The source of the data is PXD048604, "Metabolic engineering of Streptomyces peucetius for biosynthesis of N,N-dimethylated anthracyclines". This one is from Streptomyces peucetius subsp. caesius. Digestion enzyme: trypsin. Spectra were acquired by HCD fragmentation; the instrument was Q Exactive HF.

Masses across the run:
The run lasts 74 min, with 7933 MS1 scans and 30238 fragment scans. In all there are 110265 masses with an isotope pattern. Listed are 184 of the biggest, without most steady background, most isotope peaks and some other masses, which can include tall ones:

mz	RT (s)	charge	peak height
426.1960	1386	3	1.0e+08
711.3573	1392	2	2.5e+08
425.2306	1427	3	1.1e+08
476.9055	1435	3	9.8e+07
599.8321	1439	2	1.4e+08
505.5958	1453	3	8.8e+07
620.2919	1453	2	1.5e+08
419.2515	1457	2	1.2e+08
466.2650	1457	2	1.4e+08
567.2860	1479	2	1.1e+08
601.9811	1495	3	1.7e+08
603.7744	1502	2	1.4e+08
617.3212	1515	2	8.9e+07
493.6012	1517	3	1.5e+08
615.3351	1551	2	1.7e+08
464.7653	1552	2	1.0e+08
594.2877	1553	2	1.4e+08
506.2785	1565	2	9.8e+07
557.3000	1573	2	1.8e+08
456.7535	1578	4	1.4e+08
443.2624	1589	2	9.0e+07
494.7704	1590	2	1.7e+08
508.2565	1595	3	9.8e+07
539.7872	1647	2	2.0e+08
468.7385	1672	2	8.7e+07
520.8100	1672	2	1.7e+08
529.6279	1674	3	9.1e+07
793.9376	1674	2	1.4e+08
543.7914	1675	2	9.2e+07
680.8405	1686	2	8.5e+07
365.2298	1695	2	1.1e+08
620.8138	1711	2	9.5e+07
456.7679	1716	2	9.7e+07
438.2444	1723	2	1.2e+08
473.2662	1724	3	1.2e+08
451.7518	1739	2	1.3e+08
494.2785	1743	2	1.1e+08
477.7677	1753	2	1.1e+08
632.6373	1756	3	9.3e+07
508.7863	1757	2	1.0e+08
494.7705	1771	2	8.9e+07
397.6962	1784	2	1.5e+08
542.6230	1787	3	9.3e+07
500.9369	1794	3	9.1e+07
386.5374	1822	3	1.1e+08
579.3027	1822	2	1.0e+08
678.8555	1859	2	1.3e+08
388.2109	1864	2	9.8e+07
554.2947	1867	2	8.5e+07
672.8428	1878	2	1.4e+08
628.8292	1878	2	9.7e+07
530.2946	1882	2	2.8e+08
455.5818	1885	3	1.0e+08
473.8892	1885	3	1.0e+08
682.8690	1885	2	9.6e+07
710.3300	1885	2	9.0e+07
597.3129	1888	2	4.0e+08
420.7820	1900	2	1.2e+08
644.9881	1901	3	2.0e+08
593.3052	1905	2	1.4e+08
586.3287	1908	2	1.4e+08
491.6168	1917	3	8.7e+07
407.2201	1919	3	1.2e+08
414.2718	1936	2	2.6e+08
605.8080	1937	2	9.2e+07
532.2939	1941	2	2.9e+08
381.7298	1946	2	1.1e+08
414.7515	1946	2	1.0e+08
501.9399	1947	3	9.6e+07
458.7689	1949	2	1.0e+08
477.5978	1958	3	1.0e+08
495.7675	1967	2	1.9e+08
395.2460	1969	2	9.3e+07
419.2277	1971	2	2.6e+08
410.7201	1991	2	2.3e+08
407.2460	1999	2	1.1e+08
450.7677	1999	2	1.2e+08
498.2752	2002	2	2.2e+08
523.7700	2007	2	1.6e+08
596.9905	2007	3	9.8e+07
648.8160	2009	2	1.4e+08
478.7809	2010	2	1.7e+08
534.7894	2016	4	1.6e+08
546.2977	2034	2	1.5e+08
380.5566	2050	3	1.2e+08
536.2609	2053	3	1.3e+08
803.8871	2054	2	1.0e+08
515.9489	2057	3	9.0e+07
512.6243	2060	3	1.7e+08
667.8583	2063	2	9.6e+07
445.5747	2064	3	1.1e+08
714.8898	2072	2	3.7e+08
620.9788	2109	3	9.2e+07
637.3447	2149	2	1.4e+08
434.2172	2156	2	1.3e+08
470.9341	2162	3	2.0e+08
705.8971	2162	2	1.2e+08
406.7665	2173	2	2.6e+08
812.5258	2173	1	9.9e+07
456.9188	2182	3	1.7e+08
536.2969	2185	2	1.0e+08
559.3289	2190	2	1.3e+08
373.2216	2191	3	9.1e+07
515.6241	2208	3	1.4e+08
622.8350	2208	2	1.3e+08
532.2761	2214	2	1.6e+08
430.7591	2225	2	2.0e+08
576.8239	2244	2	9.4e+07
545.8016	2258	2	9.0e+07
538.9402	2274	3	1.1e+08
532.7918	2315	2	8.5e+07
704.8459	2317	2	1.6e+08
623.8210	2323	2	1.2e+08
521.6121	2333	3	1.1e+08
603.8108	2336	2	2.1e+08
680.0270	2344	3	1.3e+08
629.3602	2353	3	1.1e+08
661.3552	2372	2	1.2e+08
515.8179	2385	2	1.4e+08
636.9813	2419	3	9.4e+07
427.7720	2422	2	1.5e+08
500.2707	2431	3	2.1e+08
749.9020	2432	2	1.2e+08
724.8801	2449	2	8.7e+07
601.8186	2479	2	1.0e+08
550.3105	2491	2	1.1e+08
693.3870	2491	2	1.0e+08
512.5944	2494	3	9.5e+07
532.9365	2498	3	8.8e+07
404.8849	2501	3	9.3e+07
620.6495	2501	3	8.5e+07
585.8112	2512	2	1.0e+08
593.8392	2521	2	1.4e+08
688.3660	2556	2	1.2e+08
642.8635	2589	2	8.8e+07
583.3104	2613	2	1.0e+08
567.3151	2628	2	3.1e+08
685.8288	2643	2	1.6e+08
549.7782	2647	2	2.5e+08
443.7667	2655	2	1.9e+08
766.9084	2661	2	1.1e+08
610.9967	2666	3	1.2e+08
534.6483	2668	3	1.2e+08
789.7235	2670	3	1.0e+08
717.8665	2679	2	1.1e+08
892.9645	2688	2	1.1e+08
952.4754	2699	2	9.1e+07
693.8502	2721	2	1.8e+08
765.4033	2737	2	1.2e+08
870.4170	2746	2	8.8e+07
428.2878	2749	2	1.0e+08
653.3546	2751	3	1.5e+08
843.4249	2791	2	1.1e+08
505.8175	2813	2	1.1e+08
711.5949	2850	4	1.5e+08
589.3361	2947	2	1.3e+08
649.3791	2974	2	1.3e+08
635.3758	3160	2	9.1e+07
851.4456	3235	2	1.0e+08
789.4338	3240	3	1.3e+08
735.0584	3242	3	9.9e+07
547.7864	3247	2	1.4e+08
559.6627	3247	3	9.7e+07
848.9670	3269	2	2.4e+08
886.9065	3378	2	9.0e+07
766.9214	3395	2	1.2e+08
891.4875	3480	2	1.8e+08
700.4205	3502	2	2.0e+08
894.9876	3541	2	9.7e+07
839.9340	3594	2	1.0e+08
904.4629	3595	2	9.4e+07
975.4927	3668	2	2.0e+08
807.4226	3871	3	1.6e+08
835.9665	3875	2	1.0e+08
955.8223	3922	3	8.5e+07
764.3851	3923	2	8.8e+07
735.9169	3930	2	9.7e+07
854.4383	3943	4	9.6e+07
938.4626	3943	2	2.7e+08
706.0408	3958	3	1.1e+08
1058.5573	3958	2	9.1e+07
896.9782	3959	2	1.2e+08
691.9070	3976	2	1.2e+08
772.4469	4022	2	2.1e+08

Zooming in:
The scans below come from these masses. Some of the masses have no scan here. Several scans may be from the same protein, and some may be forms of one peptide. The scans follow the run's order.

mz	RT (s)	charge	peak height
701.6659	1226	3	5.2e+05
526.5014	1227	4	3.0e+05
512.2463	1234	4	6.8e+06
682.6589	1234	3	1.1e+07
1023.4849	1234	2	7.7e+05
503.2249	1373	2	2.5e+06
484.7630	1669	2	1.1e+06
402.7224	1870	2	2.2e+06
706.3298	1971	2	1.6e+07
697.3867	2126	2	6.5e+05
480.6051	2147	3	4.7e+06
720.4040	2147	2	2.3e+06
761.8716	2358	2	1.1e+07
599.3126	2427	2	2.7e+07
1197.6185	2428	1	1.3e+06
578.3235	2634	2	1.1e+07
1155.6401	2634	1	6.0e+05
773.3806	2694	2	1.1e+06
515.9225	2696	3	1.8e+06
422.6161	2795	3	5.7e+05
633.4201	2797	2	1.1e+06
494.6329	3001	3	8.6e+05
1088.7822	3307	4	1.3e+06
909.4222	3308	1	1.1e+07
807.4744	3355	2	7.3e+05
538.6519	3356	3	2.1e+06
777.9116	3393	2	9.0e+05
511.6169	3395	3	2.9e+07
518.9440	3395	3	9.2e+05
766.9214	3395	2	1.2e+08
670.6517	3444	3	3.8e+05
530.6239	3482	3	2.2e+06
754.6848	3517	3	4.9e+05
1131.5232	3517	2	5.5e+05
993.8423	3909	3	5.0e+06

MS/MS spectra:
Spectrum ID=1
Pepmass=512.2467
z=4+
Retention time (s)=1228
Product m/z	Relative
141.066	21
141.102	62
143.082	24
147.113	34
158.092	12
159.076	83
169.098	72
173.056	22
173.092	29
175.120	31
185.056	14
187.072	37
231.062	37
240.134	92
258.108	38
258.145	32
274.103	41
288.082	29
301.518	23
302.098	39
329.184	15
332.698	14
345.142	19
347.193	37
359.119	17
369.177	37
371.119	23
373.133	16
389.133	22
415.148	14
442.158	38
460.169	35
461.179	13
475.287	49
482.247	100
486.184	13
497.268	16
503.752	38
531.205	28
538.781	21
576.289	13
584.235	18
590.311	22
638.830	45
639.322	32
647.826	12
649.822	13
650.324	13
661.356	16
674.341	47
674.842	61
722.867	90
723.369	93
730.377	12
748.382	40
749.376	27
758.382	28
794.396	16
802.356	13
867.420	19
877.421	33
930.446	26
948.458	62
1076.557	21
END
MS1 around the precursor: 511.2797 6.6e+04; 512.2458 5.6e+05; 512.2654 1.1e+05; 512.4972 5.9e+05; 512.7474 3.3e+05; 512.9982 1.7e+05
Hits:
- TGDDAAAPAAEKAESADKAEK 99%
Assigned peaks:
141.066 b2-H2O
141.102 internal-AP-CO
143.082 internal-AA
147.113 y1
159.076 b2
169.098 internal-AP
173.056 internal-GD
187.072 internal-DA
231.062 internal-DD
240.134 internal-AAP
258.108 internal-DAA
258.145 y2-H2O
274.103 b3
288.082 internal-GDD
302.098 internal-DDA
329.184 y3-H2O
347.193 y3
359.119 internal-GDDA
369.177 internal-PAAE
371.119 b4-H2O
373.133 internal-DDAA
389.133 b4
442.158 b5-H2O
460.169 b5
475.287 y4
482.247 y14 3+
497.268 internal-PAAEK
531.205 b6
538.781 y10 2+
584.235 b7-H2O
590.311 y5
638.830 y12 2+
661.356 y6
674.341 y13 2+
674.842 y13 2+ isotope
722.867 y14 2+
723.369 y14 2+ isotope
730.377 y7-H2O
748.382 y7
749.376 y15-H2O 2+
758.382 y15 2+
877.421 y8
930.446 y9-H2O
948.458 y9
1076.557 y10

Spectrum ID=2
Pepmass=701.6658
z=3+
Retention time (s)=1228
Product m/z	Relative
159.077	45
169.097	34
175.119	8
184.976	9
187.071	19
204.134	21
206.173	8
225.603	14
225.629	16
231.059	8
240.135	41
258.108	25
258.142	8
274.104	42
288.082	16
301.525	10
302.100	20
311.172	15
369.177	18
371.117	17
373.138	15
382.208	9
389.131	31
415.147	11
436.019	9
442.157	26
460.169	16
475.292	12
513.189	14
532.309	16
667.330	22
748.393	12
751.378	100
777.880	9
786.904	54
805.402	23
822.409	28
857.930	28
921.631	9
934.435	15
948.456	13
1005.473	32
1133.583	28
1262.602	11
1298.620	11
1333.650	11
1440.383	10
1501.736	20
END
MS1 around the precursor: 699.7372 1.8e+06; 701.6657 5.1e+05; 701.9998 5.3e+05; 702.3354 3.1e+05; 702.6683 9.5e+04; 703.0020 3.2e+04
Hits:
- TGDDAAAPAAEKAESADK(cam)AEK 45%
- TGDDAAAPAAEKAESADKAEK(cam) 20%
- anything else 35%
Localization is not certain.
Assigned peaks under the best match:
159.077 b2
169.097 internal-AP
187.071 internal-DA
231.059 internal-DD
240.135 internal-AAP
258.108 internal-DAA
258.142 y2-H2O
274.104 b3
288.082 internal-GDD
302.100 internal-DDA
311.172 internal-AAAP
369.177 internal-PAAE
371.117 b4-H2O
389.131 b4
442.157 b5-H2O
460.169 b5
513.189 b6-H2O
532.309 y4
667.330 y12 2+
751.378 y14 2+
777.880 y15-H2O 2+
786.904 y15 2+
805.402 y7
822.409 y16 2+
857.930 y17 2+
934.435 y8
1005.473 y9
1133.583 y10
1262.602 y11
1333.650 y12
1501.736 y14

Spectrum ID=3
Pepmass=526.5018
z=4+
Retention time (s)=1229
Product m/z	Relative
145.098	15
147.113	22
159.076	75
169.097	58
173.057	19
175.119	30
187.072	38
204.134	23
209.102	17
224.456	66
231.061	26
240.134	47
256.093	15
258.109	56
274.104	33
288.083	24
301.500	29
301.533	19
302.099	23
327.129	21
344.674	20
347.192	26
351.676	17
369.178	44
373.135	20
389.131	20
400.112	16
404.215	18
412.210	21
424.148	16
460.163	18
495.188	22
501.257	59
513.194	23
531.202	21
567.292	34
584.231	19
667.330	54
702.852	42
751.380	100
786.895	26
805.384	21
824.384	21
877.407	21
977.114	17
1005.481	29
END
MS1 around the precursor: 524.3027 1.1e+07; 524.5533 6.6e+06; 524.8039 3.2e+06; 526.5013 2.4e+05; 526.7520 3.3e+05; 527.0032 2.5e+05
Hits:
- TGDDAAAPAAEKAESADK(cam)AEK 40%
- TGDDAAAPAAEKAE(cam)SADKAEK 10%
- TGDDAAAPAAEKAESAD(cam)KAEK 5%
- TGDDAAAPAAEKAESADKAE(cam)K 5%
- anything else 40%
Localization is not certain.
Assigned peaks under the best match:
147.113 y1
159.076 b2
169.097 internal-AP
173.057 internal-GD
187.072 internal-DA
231.061 internal-DD
240.134 y6 3+
256.093 b3-H2O
258.109 internal-DAA
274.104 b3
288.083 internal-GDD
302.099 internal-DDA
347.192 y3
369.178 internal-PAAE
373.135 internal-DDAA
389.131 b4
460.163 b5
501.257 y14 3+
513.194 b6-H2O
531.202 b6
567.292 y10 2+
584.231 b7-H2O
667.330 y12 2+
702.852 y13 2+
751.380 y14 2+
786.895 y15 2+
1005.481 y9

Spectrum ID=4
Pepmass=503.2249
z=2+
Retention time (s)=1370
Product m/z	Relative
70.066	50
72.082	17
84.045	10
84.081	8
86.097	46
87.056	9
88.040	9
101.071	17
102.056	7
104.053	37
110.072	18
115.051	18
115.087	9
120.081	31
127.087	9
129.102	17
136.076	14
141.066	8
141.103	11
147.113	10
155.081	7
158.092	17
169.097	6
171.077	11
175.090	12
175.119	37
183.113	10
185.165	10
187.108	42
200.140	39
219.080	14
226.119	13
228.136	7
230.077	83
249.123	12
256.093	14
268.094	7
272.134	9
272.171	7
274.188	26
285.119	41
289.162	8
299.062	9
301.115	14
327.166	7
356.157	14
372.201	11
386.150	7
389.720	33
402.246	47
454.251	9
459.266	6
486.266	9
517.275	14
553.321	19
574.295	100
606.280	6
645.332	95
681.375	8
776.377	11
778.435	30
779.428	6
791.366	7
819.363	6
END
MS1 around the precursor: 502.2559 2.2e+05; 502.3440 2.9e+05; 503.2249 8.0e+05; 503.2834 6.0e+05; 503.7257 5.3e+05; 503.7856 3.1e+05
Hits:
- GGDMAGDLNR 99%
Source protein: S8 family serine peptidase (OGH68_12015, A0ABY6I573)
Assigned peaks:
86.097 L/I immonium
87.056 a2
88.040 D immonium
104.053 M immonium
115.051 b2
158.092 y1-NH3
175.119 y1
200.140 internal-LN-CO
228.136 internal-LN
230.077 b3
272.134 y2-NH3
289.162 y2
402.246 y3
517.275 y4
574.295 y5
645.332 y6
776.377 y7

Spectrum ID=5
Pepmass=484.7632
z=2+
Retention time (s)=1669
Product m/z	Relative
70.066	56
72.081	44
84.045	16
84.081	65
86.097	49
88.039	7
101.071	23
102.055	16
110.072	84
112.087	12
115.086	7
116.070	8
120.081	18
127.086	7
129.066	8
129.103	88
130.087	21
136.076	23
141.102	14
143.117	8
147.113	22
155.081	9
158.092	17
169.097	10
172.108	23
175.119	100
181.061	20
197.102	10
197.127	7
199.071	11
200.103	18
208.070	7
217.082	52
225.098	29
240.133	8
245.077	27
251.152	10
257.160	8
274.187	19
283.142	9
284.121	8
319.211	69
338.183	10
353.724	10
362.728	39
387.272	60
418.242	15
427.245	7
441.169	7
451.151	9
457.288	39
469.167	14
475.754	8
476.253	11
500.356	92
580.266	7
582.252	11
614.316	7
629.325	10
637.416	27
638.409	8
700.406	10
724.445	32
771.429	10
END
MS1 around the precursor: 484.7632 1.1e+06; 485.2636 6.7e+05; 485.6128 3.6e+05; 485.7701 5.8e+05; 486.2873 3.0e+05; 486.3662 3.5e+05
Hits:
- DESHLLVR 99%
Source protein: Homoserine kinase (thrB, A0ABY6IBM9)
Assigned peaks:
72.081 V immonium
84.045 E-H2O immonium
86.097 L/I immonium
88.039 a1
102.055 E immonium
110.072 H immonium
112.087 R-NH3 immonium
158.092 y1-NH3
175.119 y1
197.102 internal-SH-CO
217.082 a2
225.098 internal-SH
245.077 b2
251.152 internal-HL
257.160 y2-NH3
274.187 y2
319.211 y5 2+
338.183 internal-SHL
353.724 y6-H2O 2+
362.728 y6 2+
387.272 y3
418.242 y7-H2O 2+
427.245 y7 2+
469.167 b4
475.754 parent-H2O 2+
476.253 parent-NH3 2+
500.356 y4
582.252 b5
637.416 y5
724.445 y6

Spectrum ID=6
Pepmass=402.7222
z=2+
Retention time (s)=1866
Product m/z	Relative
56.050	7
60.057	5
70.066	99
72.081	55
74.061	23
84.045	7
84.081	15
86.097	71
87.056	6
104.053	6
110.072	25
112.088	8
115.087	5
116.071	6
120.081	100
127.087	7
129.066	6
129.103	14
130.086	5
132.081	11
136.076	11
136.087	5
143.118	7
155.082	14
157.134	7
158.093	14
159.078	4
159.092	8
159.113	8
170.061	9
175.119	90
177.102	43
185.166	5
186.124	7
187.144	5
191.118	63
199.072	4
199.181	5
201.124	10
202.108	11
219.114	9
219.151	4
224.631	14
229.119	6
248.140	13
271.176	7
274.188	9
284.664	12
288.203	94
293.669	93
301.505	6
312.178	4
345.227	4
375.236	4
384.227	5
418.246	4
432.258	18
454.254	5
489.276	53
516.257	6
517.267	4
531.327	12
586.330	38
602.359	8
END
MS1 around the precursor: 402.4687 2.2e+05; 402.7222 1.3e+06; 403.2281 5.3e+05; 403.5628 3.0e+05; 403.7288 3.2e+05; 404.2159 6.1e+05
Hits:
- AFPGSGLR 99%
Assigned peaks:
70.066 P immonium
86.097 L/I immonium
112.088 R-NH3 immonium
120.081 F immonium
127.087 internal-PG-CO
155.082 internal-PG
158.093 y1-NH3
175.119 y1
191.118 a2
219.114 b2
271.176 y2-NH3
284.664 y6-H2O 2+
288.203 y2
293.669 y6 2+
345.227 y3
432.258 y4
489.276 y5
586.330 y6

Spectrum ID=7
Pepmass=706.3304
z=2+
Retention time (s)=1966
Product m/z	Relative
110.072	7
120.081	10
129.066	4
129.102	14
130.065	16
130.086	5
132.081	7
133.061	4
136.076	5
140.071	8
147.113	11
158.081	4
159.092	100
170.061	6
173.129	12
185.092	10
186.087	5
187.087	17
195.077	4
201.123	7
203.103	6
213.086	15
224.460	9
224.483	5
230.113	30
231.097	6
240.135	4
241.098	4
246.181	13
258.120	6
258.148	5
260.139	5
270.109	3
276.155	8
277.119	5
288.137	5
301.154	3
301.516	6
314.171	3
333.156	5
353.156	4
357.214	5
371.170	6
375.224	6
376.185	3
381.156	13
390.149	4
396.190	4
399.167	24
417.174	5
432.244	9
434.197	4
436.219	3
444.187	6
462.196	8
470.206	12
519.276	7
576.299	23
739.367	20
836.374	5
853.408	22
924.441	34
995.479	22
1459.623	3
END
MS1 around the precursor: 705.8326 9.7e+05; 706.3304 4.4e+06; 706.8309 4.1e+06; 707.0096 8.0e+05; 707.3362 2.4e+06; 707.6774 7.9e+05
Hits:
- ETWAANYGSGVEK 99%
Source protein: S8 family serine peptidase (OGH68_12015, A0ABY6I573)
Assigned peaks:
129.102 y1-H2O
130.086 y1-NH3
136.076 Y immonium
147.113 y1
159.092 W immonium
186.087 internal-AN
203.103 a2
213.086 b2-H2O
231.097 b2
258.148 y2-H2O
260.139 internal-TW-CO
276.155 y2
288.137 internal-TW
357.214 y3-H2O
375.224 y3
399.167 b3-H2O
417.174 b3
432.244 y4
470.206 b4-H2O
519.276 y5
576.299 y6
739.367 y7
853.408 y8
924.441 y9
995.479 y10

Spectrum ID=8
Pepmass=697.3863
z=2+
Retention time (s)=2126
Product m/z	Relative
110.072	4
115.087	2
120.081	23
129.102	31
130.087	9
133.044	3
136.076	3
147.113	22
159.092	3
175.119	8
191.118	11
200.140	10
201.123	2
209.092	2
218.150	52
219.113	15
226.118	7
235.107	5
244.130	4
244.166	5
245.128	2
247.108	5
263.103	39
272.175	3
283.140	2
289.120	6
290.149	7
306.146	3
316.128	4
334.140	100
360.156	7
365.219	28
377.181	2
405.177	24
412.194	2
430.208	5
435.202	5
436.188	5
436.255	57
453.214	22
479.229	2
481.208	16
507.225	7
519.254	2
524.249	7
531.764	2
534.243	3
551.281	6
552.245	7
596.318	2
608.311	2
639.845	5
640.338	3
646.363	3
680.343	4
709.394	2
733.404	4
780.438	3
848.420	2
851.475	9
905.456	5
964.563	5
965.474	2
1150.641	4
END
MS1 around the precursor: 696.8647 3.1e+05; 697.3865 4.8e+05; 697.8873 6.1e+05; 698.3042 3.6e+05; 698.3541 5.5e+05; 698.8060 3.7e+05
Hits: unassigned

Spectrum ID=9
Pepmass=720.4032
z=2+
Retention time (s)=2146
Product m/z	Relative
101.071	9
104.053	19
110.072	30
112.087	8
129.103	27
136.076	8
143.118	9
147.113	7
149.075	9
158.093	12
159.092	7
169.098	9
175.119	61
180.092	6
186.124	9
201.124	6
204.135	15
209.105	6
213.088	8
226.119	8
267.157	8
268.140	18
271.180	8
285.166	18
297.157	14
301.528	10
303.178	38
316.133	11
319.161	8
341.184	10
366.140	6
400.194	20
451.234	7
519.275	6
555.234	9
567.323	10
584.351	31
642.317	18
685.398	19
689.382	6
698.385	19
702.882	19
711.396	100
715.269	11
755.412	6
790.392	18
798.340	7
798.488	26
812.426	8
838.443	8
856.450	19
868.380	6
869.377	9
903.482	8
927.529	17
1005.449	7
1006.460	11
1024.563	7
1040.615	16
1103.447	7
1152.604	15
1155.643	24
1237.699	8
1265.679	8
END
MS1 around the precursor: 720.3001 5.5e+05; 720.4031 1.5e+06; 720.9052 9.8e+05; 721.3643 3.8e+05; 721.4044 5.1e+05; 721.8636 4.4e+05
Hits:
- QRDIELTPAQLR 99%
Source protein: S8 family serine peptidase (OGH68_12015, A0ABY6I573)
Assigned peaks:
101.071 a1
112.087 R-NH3 immonium
158.093 y1-NH3
169.098 internal-PA
175.119 y1
267.157 b2-H2O
268.140 b2-NH3
271.180 y2-NH3
285.166 b2
297.157 internal-PAQ
400.194 b3
567.323 y5-NH3
584.351 y5
642.317 b5
685.398 y6
711.396 parent-H2O 2+
755.412 b6
798.488 y7
838.443 b7-H2O
856.450 b7
927.529 y8
1040.615 y9
1152.604 b10
1155.643 y10
1237.699 a11
1265.679 b11

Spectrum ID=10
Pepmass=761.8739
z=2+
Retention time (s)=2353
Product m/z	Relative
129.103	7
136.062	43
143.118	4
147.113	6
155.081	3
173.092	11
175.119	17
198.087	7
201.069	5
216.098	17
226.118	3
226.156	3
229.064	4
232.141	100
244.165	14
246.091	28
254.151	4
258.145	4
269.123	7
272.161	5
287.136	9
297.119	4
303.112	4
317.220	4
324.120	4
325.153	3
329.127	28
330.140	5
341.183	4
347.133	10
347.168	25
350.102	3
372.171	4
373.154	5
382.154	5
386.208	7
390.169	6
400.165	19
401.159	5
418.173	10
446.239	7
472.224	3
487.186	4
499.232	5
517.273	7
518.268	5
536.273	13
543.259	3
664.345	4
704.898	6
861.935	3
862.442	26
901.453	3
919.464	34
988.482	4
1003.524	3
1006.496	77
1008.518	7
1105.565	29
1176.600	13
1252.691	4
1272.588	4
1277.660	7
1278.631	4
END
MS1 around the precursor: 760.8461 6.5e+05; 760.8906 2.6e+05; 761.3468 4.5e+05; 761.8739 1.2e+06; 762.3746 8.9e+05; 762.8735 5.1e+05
Hits:
- MNTAVSGPTFAVN(deam)GR 99%
Source protein: S8 family serine peptidase (OGH68_12015, A0ABY6I573)
Assigned peaks:
155.081 internal-GP
173.092 internal-TA
175.119 y1
198.087 internal-NT-H2O
216.098 internal-NT
229.064 b2-NH3
232.141 y2
246.091 b2
254.151 internal-TAV-H2O
258.145 internal-AVS
269.123 internal-NTA-H2O
272.161 internal-TAV
287.136 internal-NTA
329.127 b3-H2O
330.140 y3-NH3
341.183 internal-VSGP
347.168 y3
400.165 b4-H2O
418.173 b4
446.239 y4
499.232 b5-H2O
517.273 y5
664.345 y6
862.442 y8
901.453 y9-H2O
919.464 y9
988.482 y10-H2O
1006.496 y10
1105.565 y11
1176.600 y12
1277.660 y13

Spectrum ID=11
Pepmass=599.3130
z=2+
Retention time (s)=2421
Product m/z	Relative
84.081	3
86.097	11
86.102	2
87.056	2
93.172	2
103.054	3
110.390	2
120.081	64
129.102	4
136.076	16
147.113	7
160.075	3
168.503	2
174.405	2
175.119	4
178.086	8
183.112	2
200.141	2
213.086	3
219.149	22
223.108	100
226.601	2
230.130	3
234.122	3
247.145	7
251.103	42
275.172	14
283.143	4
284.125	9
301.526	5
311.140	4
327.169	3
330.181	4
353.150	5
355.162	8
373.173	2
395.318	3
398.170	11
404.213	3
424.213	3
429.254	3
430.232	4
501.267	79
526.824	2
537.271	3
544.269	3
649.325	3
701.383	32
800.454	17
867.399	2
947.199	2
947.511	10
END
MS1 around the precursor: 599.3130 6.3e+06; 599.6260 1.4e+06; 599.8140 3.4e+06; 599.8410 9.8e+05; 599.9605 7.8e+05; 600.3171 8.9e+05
Hits:
- SYFVTVPEGAK 99%
Source protein: S8 family serine peptidase (OGH68_12015, A0ABY6I573)
Assigned peaks:
84.081 K-NH3 immonium
120.081 F immonium
129.102 y1-H2O
136.076 Y immonium
147.113 y1
200.141 y2-H2O
219.149 internal-FV-CO
223.108 a2
247.145 internal-FV
251.103 b2
275.172 y3
283.143 internal-YF-CO
284.125 internal-PEG
311.140 internal-YF
355.162 internal-PEGA
398.170 b3
404.213 y4
501.267 y5
701.383 y7
800.454 y8

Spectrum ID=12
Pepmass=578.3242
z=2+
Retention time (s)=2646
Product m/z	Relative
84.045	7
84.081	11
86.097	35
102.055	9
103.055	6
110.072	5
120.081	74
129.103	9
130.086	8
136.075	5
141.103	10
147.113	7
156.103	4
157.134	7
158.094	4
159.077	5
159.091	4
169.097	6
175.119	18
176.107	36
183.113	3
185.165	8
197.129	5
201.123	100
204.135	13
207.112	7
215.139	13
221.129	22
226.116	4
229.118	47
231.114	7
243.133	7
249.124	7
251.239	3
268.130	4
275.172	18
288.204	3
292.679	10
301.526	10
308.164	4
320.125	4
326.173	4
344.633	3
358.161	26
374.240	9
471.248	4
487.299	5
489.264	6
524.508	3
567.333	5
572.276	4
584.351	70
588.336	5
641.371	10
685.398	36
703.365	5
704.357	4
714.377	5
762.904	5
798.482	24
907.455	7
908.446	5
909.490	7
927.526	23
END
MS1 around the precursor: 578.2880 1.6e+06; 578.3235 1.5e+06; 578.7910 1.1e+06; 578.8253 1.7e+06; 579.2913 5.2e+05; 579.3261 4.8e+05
Compared with scan 9, the neutral mass is about 284.16 Da lighter. The peaks in common include scan 9's y1, y5, y6, y7 and y8. Shifted by that mass: scan 9's b5 to 358.161 (b3 here), b6 to 471.248 (b4 here).
Hits:
- DIELTPAQLR 99%
Source protein: S8 family serine peptidase (OGH68_12015, A0ABY6I573)
Assigned peaks:
84.045 E-H2O immonium
86.097 L/I immonium
102.055 E immonium
141.103 internal-PA-CO
158.094 y1-NH3
169.097 internal-PA
175.119 y1
197.129 internal-LT-H2O
201.123 a2
215.139 internal-LT
229.118 b2
243.133 internal-IE
288.204 y2
292.679 y5 2+
358.161 b3
471.248 b4
487.299 y4
584.351 y5
685.398 y6
798.482 y7
927.526 y8

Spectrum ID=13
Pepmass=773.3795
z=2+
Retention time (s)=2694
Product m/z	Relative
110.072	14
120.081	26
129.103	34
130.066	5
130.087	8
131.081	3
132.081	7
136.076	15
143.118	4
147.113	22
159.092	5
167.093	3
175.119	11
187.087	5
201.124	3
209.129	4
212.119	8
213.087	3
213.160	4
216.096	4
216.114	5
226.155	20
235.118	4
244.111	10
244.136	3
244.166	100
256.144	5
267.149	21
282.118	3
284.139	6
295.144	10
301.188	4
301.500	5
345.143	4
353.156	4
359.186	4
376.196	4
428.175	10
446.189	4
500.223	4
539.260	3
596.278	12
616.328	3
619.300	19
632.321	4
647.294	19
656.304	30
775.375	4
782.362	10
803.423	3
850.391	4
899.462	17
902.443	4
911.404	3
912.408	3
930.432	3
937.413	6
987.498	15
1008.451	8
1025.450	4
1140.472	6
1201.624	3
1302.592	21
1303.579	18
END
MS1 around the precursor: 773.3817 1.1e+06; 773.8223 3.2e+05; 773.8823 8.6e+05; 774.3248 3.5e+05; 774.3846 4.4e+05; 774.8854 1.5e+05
Hits:
- FFASGHPWSGLDPK 90%
Assigned peaks:
110.072 H immonium
120.081 F immonium
129.103 y1-H2O
130.087 y1-NH3
147.113 y1
159.092 W immonium
213.087 internal-DP
216.096 internal-ASG
226.155 y2-H2O
235.118 internal-HP
244.166 y2
256.144 internal-PW-CO
267.149 a2
282.118 internal-SGH
284.139 internal-PW
295.144 b2
353.156 internal-ASGH
500.223 b9-H2O 2+
616.328 y6
619.300 a6
647.294 b6
656.304 internal-PWSGLD
899.462 y8
912.408 b8-H2O
930.432 b8
1302.592 b12

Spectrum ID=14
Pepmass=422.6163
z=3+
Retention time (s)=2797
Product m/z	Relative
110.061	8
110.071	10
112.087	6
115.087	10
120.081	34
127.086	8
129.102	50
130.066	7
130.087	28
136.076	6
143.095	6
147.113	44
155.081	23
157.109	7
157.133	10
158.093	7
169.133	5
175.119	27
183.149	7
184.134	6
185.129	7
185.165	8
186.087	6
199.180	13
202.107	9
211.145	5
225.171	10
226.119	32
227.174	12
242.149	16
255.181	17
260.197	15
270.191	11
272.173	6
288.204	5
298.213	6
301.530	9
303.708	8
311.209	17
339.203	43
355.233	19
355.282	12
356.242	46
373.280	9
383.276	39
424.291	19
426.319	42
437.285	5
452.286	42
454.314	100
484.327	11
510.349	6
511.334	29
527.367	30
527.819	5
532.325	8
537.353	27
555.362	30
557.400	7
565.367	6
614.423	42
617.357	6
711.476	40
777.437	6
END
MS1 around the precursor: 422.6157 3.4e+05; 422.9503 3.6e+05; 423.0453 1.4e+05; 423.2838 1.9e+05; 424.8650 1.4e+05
Hits:
- RILATPGALLIK 99%
Assigned peaks:
112.087 R-NH3 immonium
127.086 b2-NH3 2+
129.102 y1-H2O
130.087 y1-NH3
147.113 y1
155.081 internal-PG
157.133 internal-LA-CO
185.129 internal-LA
199.180 internal-IL-CO
226.119 internal-PGA
227.174 internal-IL
242.149 internal-GAL
260.197 y2
270.191 b2
298.213 internal-ILA
339.203 internal-PGAL
355.233 internal-GALL
355.282 a3
356.242 y7 2+
373.280 y3
383.276 b3
426.319 a4
437.285 b4-NH3
452.286 internal-PGALL
454.314 b4
527.367 a5
537.353 b5-H2O
555.362 b5
557.400 y5
565.367 internal-PGALLI
614.423 y6
711.476 y7

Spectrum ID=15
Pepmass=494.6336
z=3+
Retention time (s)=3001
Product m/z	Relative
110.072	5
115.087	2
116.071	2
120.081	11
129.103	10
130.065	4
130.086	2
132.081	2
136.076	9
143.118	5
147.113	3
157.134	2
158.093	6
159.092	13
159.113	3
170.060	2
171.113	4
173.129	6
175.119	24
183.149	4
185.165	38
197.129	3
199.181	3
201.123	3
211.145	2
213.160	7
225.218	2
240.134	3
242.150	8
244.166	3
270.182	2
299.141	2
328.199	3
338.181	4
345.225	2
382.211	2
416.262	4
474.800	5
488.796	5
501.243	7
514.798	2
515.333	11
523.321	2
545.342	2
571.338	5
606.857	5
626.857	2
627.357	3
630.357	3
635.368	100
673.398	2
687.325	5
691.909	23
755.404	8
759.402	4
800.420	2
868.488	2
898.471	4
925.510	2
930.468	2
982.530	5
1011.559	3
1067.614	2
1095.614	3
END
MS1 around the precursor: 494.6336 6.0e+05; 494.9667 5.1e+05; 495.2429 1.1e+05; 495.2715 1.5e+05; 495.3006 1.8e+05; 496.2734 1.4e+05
Hits:
- VLGALLREDVAGLR 99%
Assigned peaks:
143.118 internal-LG-CO
158.093 y1-NH3
171.113 internal-LG
175.119 y1
185.165 a2
213.160 b2
242.150 internal-LGA
270.182 b3
328.199 y3-NH3
345.225 y3
416.262 y4
514.798 y9 2+
515.333 y5
571.338 y10 2+
606.857 y11 2+
626.857 y12-NH3 2+
627.357 y12-NH3 2+ isotope
630.357 y6
635.368 y12 2+
691.909 y13 2+
759.402 y7
898.471 y8-NH3
1011.559 y9-NH3

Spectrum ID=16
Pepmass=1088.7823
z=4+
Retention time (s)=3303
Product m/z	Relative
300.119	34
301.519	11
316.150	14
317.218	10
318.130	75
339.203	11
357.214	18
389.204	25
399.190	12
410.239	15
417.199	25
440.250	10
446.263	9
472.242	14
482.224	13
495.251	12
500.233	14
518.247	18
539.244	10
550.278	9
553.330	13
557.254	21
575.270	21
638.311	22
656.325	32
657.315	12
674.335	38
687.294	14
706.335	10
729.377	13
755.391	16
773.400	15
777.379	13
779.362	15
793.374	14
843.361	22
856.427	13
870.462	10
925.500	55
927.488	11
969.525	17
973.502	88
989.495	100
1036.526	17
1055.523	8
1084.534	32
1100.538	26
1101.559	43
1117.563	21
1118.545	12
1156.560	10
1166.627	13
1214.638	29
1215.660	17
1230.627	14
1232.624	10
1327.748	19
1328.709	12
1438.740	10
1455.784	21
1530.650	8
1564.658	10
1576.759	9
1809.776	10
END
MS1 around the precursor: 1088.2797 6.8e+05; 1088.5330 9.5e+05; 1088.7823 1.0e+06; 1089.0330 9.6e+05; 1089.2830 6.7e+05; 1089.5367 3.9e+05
Hits: unknown

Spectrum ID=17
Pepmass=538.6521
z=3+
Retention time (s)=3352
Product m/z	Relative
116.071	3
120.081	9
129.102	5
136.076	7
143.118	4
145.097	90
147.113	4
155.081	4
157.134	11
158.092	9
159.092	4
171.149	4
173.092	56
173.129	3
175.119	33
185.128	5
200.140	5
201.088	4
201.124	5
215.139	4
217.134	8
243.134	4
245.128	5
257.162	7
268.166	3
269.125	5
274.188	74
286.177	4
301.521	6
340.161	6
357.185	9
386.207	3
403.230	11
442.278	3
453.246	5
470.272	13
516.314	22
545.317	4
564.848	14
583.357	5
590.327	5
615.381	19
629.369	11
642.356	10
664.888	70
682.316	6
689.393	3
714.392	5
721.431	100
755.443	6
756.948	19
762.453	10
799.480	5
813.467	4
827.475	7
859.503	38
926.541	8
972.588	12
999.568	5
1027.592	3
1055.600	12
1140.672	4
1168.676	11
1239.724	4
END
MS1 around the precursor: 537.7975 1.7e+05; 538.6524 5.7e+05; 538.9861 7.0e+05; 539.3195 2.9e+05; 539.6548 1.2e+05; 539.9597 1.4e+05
Hits:
- TAIAERIPFVIEVR 99%
Source protein: S8 family serine peptidase (OGH68_12015, A0ABY6I573)
Assigned peaks:
120.081 F immonium
145.097 a2
155.081 b2-H2O
157.134 internal-AI-CO
158.092 y1-NH3
173.092 b2
175.119 y1
185.128 internal-AI
201.088 internal-AE
215.139 internal-IE-CO
217.134 internal-PF-CO
243.134 internal-IE
245.128 internal-PF
257.162 y2-NH3
268.166 b3-H2O
274.188 y2
286.177 b3
386.207 y3-NH3
403.230 y3
470.272 internal-IAER
516.314 y4
564.848 y9 2+
615.381 y5
629.369 y10 2+
642.356 b6
664.888 y11 2+
721.431 y12 2+
755.443 b7
756.948 y13 2+
762.453 y6
859.503 y7
972.588 y8
999.568 b9
1239.724 y10-H2O

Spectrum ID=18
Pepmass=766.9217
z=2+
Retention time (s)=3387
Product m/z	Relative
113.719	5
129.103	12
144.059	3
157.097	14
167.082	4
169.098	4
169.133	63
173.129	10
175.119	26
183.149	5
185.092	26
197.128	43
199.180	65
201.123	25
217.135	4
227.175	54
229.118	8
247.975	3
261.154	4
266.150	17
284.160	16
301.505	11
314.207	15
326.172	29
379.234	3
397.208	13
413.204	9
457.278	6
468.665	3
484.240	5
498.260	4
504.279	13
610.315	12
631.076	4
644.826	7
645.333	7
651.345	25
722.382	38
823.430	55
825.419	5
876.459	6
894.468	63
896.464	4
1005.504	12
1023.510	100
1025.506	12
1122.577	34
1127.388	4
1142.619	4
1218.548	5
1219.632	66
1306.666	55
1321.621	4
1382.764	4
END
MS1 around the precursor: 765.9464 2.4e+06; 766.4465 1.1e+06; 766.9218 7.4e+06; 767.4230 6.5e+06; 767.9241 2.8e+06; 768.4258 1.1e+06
Hits:
- ILSPVEATAFSLER 99%
Assigned peaks:
157.097 internal-SP-CO
167.082 internal-SP-H2O
169.133 internal-PV-CO
173.129 internal-LS-CO
175.119 y1
185.092 internal-SP
197.128 internal-PV
199.180 a2
201.123 internal-LS
227.175 b2
229.118 internal-VE
266.150 internal-SPV-H2O
284.160 internal-SPV
314.207 b3
326.172 internal-PVE
397.208 internal-PVEA
413.204 internal-SPVE
504.279 y4
610.315 y11 2+
644.826 y12-H2O 2+
645.333 y12-H2O 2+ isotope
651.345 y5
722.382 y6
823.430 y7
876.459 y8-H2O
894.468 y8
1005.504 y9-H2O
1023.510 y9
1122.577 y10
1219.632 y11
1306.666 y12

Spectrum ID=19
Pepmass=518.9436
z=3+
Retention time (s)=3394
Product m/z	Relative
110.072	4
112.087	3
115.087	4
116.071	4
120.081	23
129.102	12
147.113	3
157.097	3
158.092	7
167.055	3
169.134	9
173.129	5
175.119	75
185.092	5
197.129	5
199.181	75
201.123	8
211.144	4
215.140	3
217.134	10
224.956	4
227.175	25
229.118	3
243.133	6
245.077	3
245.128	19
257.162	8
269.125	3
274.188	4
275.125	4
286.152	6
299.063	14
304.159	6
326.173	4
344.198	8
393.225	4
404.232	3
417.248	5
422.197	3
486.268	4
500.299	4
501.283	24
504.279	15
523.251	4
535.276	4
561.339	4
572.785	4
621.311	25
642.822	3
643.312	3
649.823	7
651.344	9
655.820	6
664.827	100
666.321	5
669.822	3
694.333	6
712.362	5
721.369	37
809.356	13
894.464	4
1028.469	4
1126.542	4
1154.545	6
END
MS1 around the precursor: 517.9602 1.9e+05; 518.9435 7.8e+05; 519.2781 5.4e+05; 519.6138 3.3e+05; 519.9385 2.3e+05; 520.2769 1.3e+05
Against scan 18, the neutral mass is about 21.98 Da heavier. Recurring here: that scan's b2, y1, y4, y5 and y8. Shifted by that mass, divided by the ion's charge: scan 18's y11 2+ to 621.311.
Hits:
- ILSPVEATAFSLER with a sodium ion in place of a proton (+21.982 Da); the site is not settled 90%
Assigned peaks:
112.087 R-NH3 immonium
120.081 F immonium
157.097 internal-SP-CO
158.092 y1-NH3
169.134 internal-PV-CO
173.129 internal-LS-CO
175.119 y1
185.092 internal-SP
197.129 internal-PV
199.181 a2
201.123 internal-LS
215.140 internal-LE-CO
227.175 b2
243.133 internal-LE
286.152 y2-H2O
304.159 y2
326.173 y5 2+
417.248 y3
486.268 y4-H2O
504.279 y4
523.251 y9 2+
572.785 y10 2+
621.311 y11 2+
651.344 y5
655.820 y12-H2O 2+
664.827 y12 2+
712.362 y13-H2O 2+
721.369 y13 2+
894.464 y8
1028.469 y9-NH3
1126.542 y10-H2O

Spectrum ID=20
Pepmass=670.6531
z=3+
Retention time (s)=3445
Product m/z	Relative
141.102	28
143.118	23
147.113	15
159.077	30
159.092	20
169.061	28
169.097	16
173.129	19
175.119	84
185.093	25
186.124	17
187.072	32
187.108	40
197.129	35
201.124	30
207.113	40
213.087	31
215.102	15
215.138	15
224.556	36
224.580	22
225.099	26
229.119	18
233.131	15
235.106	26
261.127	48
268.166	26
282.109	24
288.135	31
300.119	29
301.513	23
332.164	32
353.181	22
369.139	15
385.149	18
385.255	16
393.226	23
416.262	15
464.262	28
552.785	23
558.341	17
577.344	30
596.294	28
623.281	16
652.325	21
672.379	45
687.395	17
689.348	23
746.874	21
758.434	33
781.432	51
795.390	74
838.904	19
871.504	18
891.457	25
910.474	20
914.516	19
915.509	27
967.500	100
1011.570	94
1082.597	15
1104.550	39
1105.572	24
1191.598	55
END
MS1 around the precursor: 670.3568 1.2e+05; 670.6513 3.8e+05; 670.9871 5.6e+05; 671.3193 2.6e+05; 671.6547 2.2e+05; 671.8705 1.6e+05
Hits:
- EGFSPDSVSHGEGFLAAFR 99%
Assigned peaks:
159.077 a2
169.061 b2-H2O
175.119 y1
187.072 b2
282.109 internal-SPD-H2O
300.119 internal-SPD
393.226 y3
464.262 y4
552.785 y10 2+
577.344 y5
596.294 y11 2+
623.281 internal-PDSVSH
689.348 y13 2+
746.874 y14 2+
781.432 y7
795.390 y15 2+
838.904 y16 2+
910.474 y8
967.500 y9
1104.550 y10
1191.598 y11

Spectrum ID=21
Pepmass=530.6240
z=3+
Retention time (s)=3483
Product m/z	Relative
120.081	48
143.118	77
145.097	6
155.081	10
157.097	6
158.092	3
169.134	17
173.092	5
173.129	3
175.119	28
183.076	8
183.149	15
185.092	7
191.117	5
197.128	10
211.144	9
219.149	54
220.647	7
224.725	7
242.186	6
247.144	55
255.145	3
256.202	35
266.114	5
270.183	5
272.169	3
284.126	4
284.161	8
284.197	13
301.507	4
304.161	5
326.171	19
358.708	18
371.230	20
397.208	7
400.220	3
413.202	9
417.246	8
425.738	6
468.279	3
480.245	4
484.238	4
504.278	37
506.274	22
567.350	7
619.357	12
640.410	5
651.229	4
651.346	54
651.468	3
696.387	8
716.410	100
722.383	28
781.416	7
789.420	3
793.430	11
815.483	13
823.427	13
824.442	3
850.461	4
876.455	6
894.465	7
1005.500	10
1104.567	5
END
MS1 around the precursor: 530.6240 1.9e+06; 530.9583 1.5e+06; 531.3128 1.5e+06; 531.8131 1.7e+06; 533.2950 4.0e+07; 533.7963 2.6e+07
Compared with scan 18, this peptide measures about 57.02 Da heavier. The peaks in common include that scan's y1, y4, y5, y6, y7 and y8. Shifted by that mass: that scan's b2 to 284.197, b3 to 371.230.
Hits:
- (cam)-ILSPVEATAFSLER 70%
- anything else 30%
Assigned peaks:
120.081 F immonium
143.118 a1
145.097 internal-AT-CO
155.081 internal-AT-H2O
157.097 internal-SP-CO
158.092 y1-NH3
169.134 internal-PV-CO
173.092 internal-AT
175.119 y1
185.092 internal-SP
197.128 internal-PV
256.202 a2
284.161 internal-SPV
284.197 b2
304.161 y2
326.171 internal-PVE
371.230 b3
397.208 internal-PVEA
400.220 y3-NH3
413.202 internal-SPVE
417.246 y3
468.279 b4
504.278 y4
567.350 b5
651.346 y5
696.387 b6
722.383 y6
823.427 y7
850.461 b8-H2O
876.455 y8-H2O
894.465 y8
1005.500 y9-H2O
1104.567 y10-H2O

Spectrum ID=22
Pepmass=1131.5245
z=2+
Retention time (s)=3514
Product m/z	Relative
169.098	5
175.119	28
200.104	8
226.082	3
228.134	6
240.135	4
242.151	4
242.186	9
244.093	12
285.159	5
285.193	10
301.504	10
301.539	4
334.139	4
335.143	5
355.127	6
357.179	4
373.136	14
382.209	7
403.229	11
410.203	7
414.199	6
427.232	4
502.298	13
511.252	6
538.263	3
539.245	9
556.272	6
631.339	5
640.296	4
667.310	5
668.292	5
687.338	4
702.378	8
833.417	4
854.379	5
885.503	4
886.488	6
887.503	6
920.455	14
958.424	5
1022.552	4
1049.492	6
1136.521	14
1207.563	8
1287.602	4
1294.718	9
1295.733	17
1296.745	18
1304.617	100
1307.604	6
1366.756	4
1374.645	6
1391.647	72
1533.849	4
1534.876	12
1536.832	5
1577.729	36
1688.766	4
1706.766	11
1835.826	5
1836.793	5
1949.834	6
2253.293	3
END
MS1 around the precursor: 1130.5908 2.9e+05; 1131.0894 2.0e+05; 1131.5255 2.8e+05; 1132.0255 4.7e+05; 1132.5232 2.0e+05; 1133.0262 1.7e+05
Hits:
- AAGLNEEWSPASESMAEVLDR 99%
Assigned peaks:
169.098 internal-PA
175.119 y1
200.104 b3
226.082 internal-NE-H2O
228.134 internal-LN
242.151 internal-AGL
244.093 internal-NE
355.127 internal-NEE-H2O
357.179 internal-LNE
373.136 internal-NEE
403.229 y3
410.203 b5-NH3
414.199 internal-GLNE
427.232 b5
502.298 y4
538.263 b6-H2O
539.245 b6-NH3
556.272 b6
631.339 y5
667.310 b7-H2O
668.292 b7-NH3
702.378 y6
833.417 y7
920.455 y8
958.424 b9
1049.492 y9
1136.521 y10
1207.563 y11
1287.602 y12-NH3
1304.617 y12
1391.647 y13
1577.729 y14
1688.766 y15-H2O
1706.766 y15
1835.826 y16
1949.834 y17

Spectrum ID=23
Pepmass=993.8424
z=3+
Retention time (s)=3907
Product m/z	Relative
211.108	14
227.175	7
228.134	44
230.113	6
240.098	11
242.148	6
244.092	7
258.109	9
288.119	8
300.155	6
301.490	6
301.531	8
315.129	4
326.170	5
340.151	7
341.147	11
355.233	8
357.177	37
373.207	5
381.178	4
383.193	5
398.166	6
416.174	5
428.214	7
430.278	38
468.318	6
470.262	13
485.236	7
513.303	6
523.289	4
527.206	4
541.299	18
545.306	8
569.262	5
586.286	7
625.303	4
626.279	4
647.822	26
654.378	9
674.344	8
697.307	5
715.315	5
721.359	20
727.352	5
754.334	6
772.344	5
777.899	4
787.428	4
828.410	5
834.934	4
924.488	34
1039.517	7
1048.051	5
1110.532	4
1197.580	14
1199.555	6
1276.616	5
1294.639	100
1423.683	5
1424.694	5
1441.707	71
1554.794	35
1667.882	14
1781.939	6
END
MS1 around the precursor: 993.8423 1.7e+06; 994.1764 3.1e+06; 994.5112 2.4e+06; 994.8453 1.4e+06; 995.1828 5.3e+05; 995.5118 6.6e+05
Hits:
- NLEQTGEIADGALLIFPSADHIEDAALR 99%
Assigned peaks:
211.108 b2-NH3
227.175 internal-LL
228.134 b2
230.113 internal-QT
240.098 internal-EQ-H2O
242.148 internal-GAL
244.092 internal-ADG
258.109 internal-EQ
288.119 internal-TGE
300.155 internal-GEI
315.129 internal-ADGA
340.151 b3-NH3
355.233 internal-GALL
357.177 b3
416.174 internal-EQTG
430.278 y4
485.236 b4
545.306 y5
569.262 b5-NH3
586.286 b5
625.303 b6-H2O
626.279 b6-NH3
647.822 y12 2+
674.344 y6
721.359 y13 2+
754.334 b7-H2O
772.344 b7
777.899 y14 2+
787.428 y7
924.488 y8
1039.517 y9
1048.051 y20 2+
1197.580 y11
1199.555 b12
1276.616 y12-H2O
1294.639 y12
1423.683 y13-H2O
1424.694 y13-NH3
1441.707 y13
1554.794 y14
1667.882 y15

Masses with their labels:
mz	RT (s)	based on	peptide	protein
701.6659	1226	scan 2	TGDDAAAPAAEKAESADK(cam)AEK (only a guess)	-
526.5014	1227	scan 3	TGDDAAAPAAEKAESADK(cam)AEK (only a guess)	-
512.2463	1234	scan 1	TGDDAAAPAAEKAESADKAEK	-
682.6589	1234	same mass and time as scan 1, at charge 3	TGDDAAAPAAEKAESADKAEK	-
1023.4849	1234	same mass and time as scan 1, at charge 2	TGDDAAAPAAEKAESADKAEK	-
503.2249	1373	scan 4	GGDMAGDLNR	S8 family serine peptidase (A0ABY6I573)
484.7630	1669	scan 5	DESHLLVR	thrB
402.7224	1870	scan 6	AFPGSGLR	-
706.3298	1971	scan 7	ETWAANYGSGVEK	S8 family serine peptidase (A0ABY6I573)
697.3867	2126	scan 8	unlabelled	-
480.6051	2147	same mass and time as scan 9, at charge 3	QRDIELTPAQLR	S8 family serine peptidase (A0ABY6I573)
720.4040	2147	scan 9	QRDIELTPAQLR	S8 family serine peptidase (A0ABY6I573)
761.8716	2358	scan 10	MNTAVSGPTFAVN(deam)GR	S8 family serine peptidase (A0ABY6I573)
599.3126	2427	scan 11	SYFVTVPEGAK	S8 family serine peptidase (A0ABY6I573)
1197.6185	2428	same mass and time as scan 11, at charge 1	SYFVTVPEGAK	S8 family serine peptidase (A0ABY6I573)
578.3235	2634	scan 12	DIELTPAQLR	S8 family serine peptidase (A0ABY6I573)
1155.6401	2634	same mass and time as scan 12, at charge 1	DIELTPAQLR	S8 family serine peptidase (A0ABY6I573)
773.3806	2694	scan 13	FFASGHPWSGLDPK	-
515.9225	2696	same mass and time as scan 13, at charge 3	FFASGHPWSGLDPK	-
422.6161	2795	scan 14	RILATPGALLIK	-
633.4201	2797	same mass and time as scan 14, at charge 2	RILATPGALLIK	-
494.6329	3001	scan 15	VLGALLREDVAGLR	-
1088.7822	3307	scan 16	unlabelled	-
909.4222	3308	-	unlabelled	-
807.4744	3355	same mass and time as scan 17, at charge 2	TAIAERIPFVIEVR	S8 family serine peptidase (A0ABY6I573)
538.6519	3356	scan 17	TAIAERIPFVIEVR	S8 family serine peptidase (A0ABY6I573)
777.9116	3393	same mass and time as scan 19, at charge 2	ILSPVEATAFSLER + a sodium ion in place of a proton (+21.982 Da) (site open)	-
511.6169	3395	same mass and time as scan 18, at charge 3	ILSPVEATAFSLER	-
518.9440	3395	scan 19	ILSPVEATAFSLER plus a sodium ion in place of a proton (+21.982 Da), site not determined	-
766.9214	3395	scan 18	ILSPVEATAFSLER	-
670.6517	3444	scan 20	EGFSPDSVSHGEGFLAAFR	-
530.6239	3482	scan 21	(cam)-ILSPVEATAFSLER (uncertain)	-
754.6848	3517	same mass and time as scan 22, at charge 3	AAGLNEEWSPASESMAEVLDR	-
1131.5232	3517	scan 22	AAGLNEEWSPASESMAEVLDR	-
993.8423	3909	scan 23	NLEQTGEIADGALLIFPSADHIEDAALR	-

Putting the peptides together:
- Scans 4, 7, 9, 10, 11, 12 and 17: 7 peptides of S8 family serine peptidase (OGH68_12015, A0ABY6I573). These scans cover residues 261-275, 296-305, 359-372, 521-533, 611-622 and 806-816 of its 1109 residues.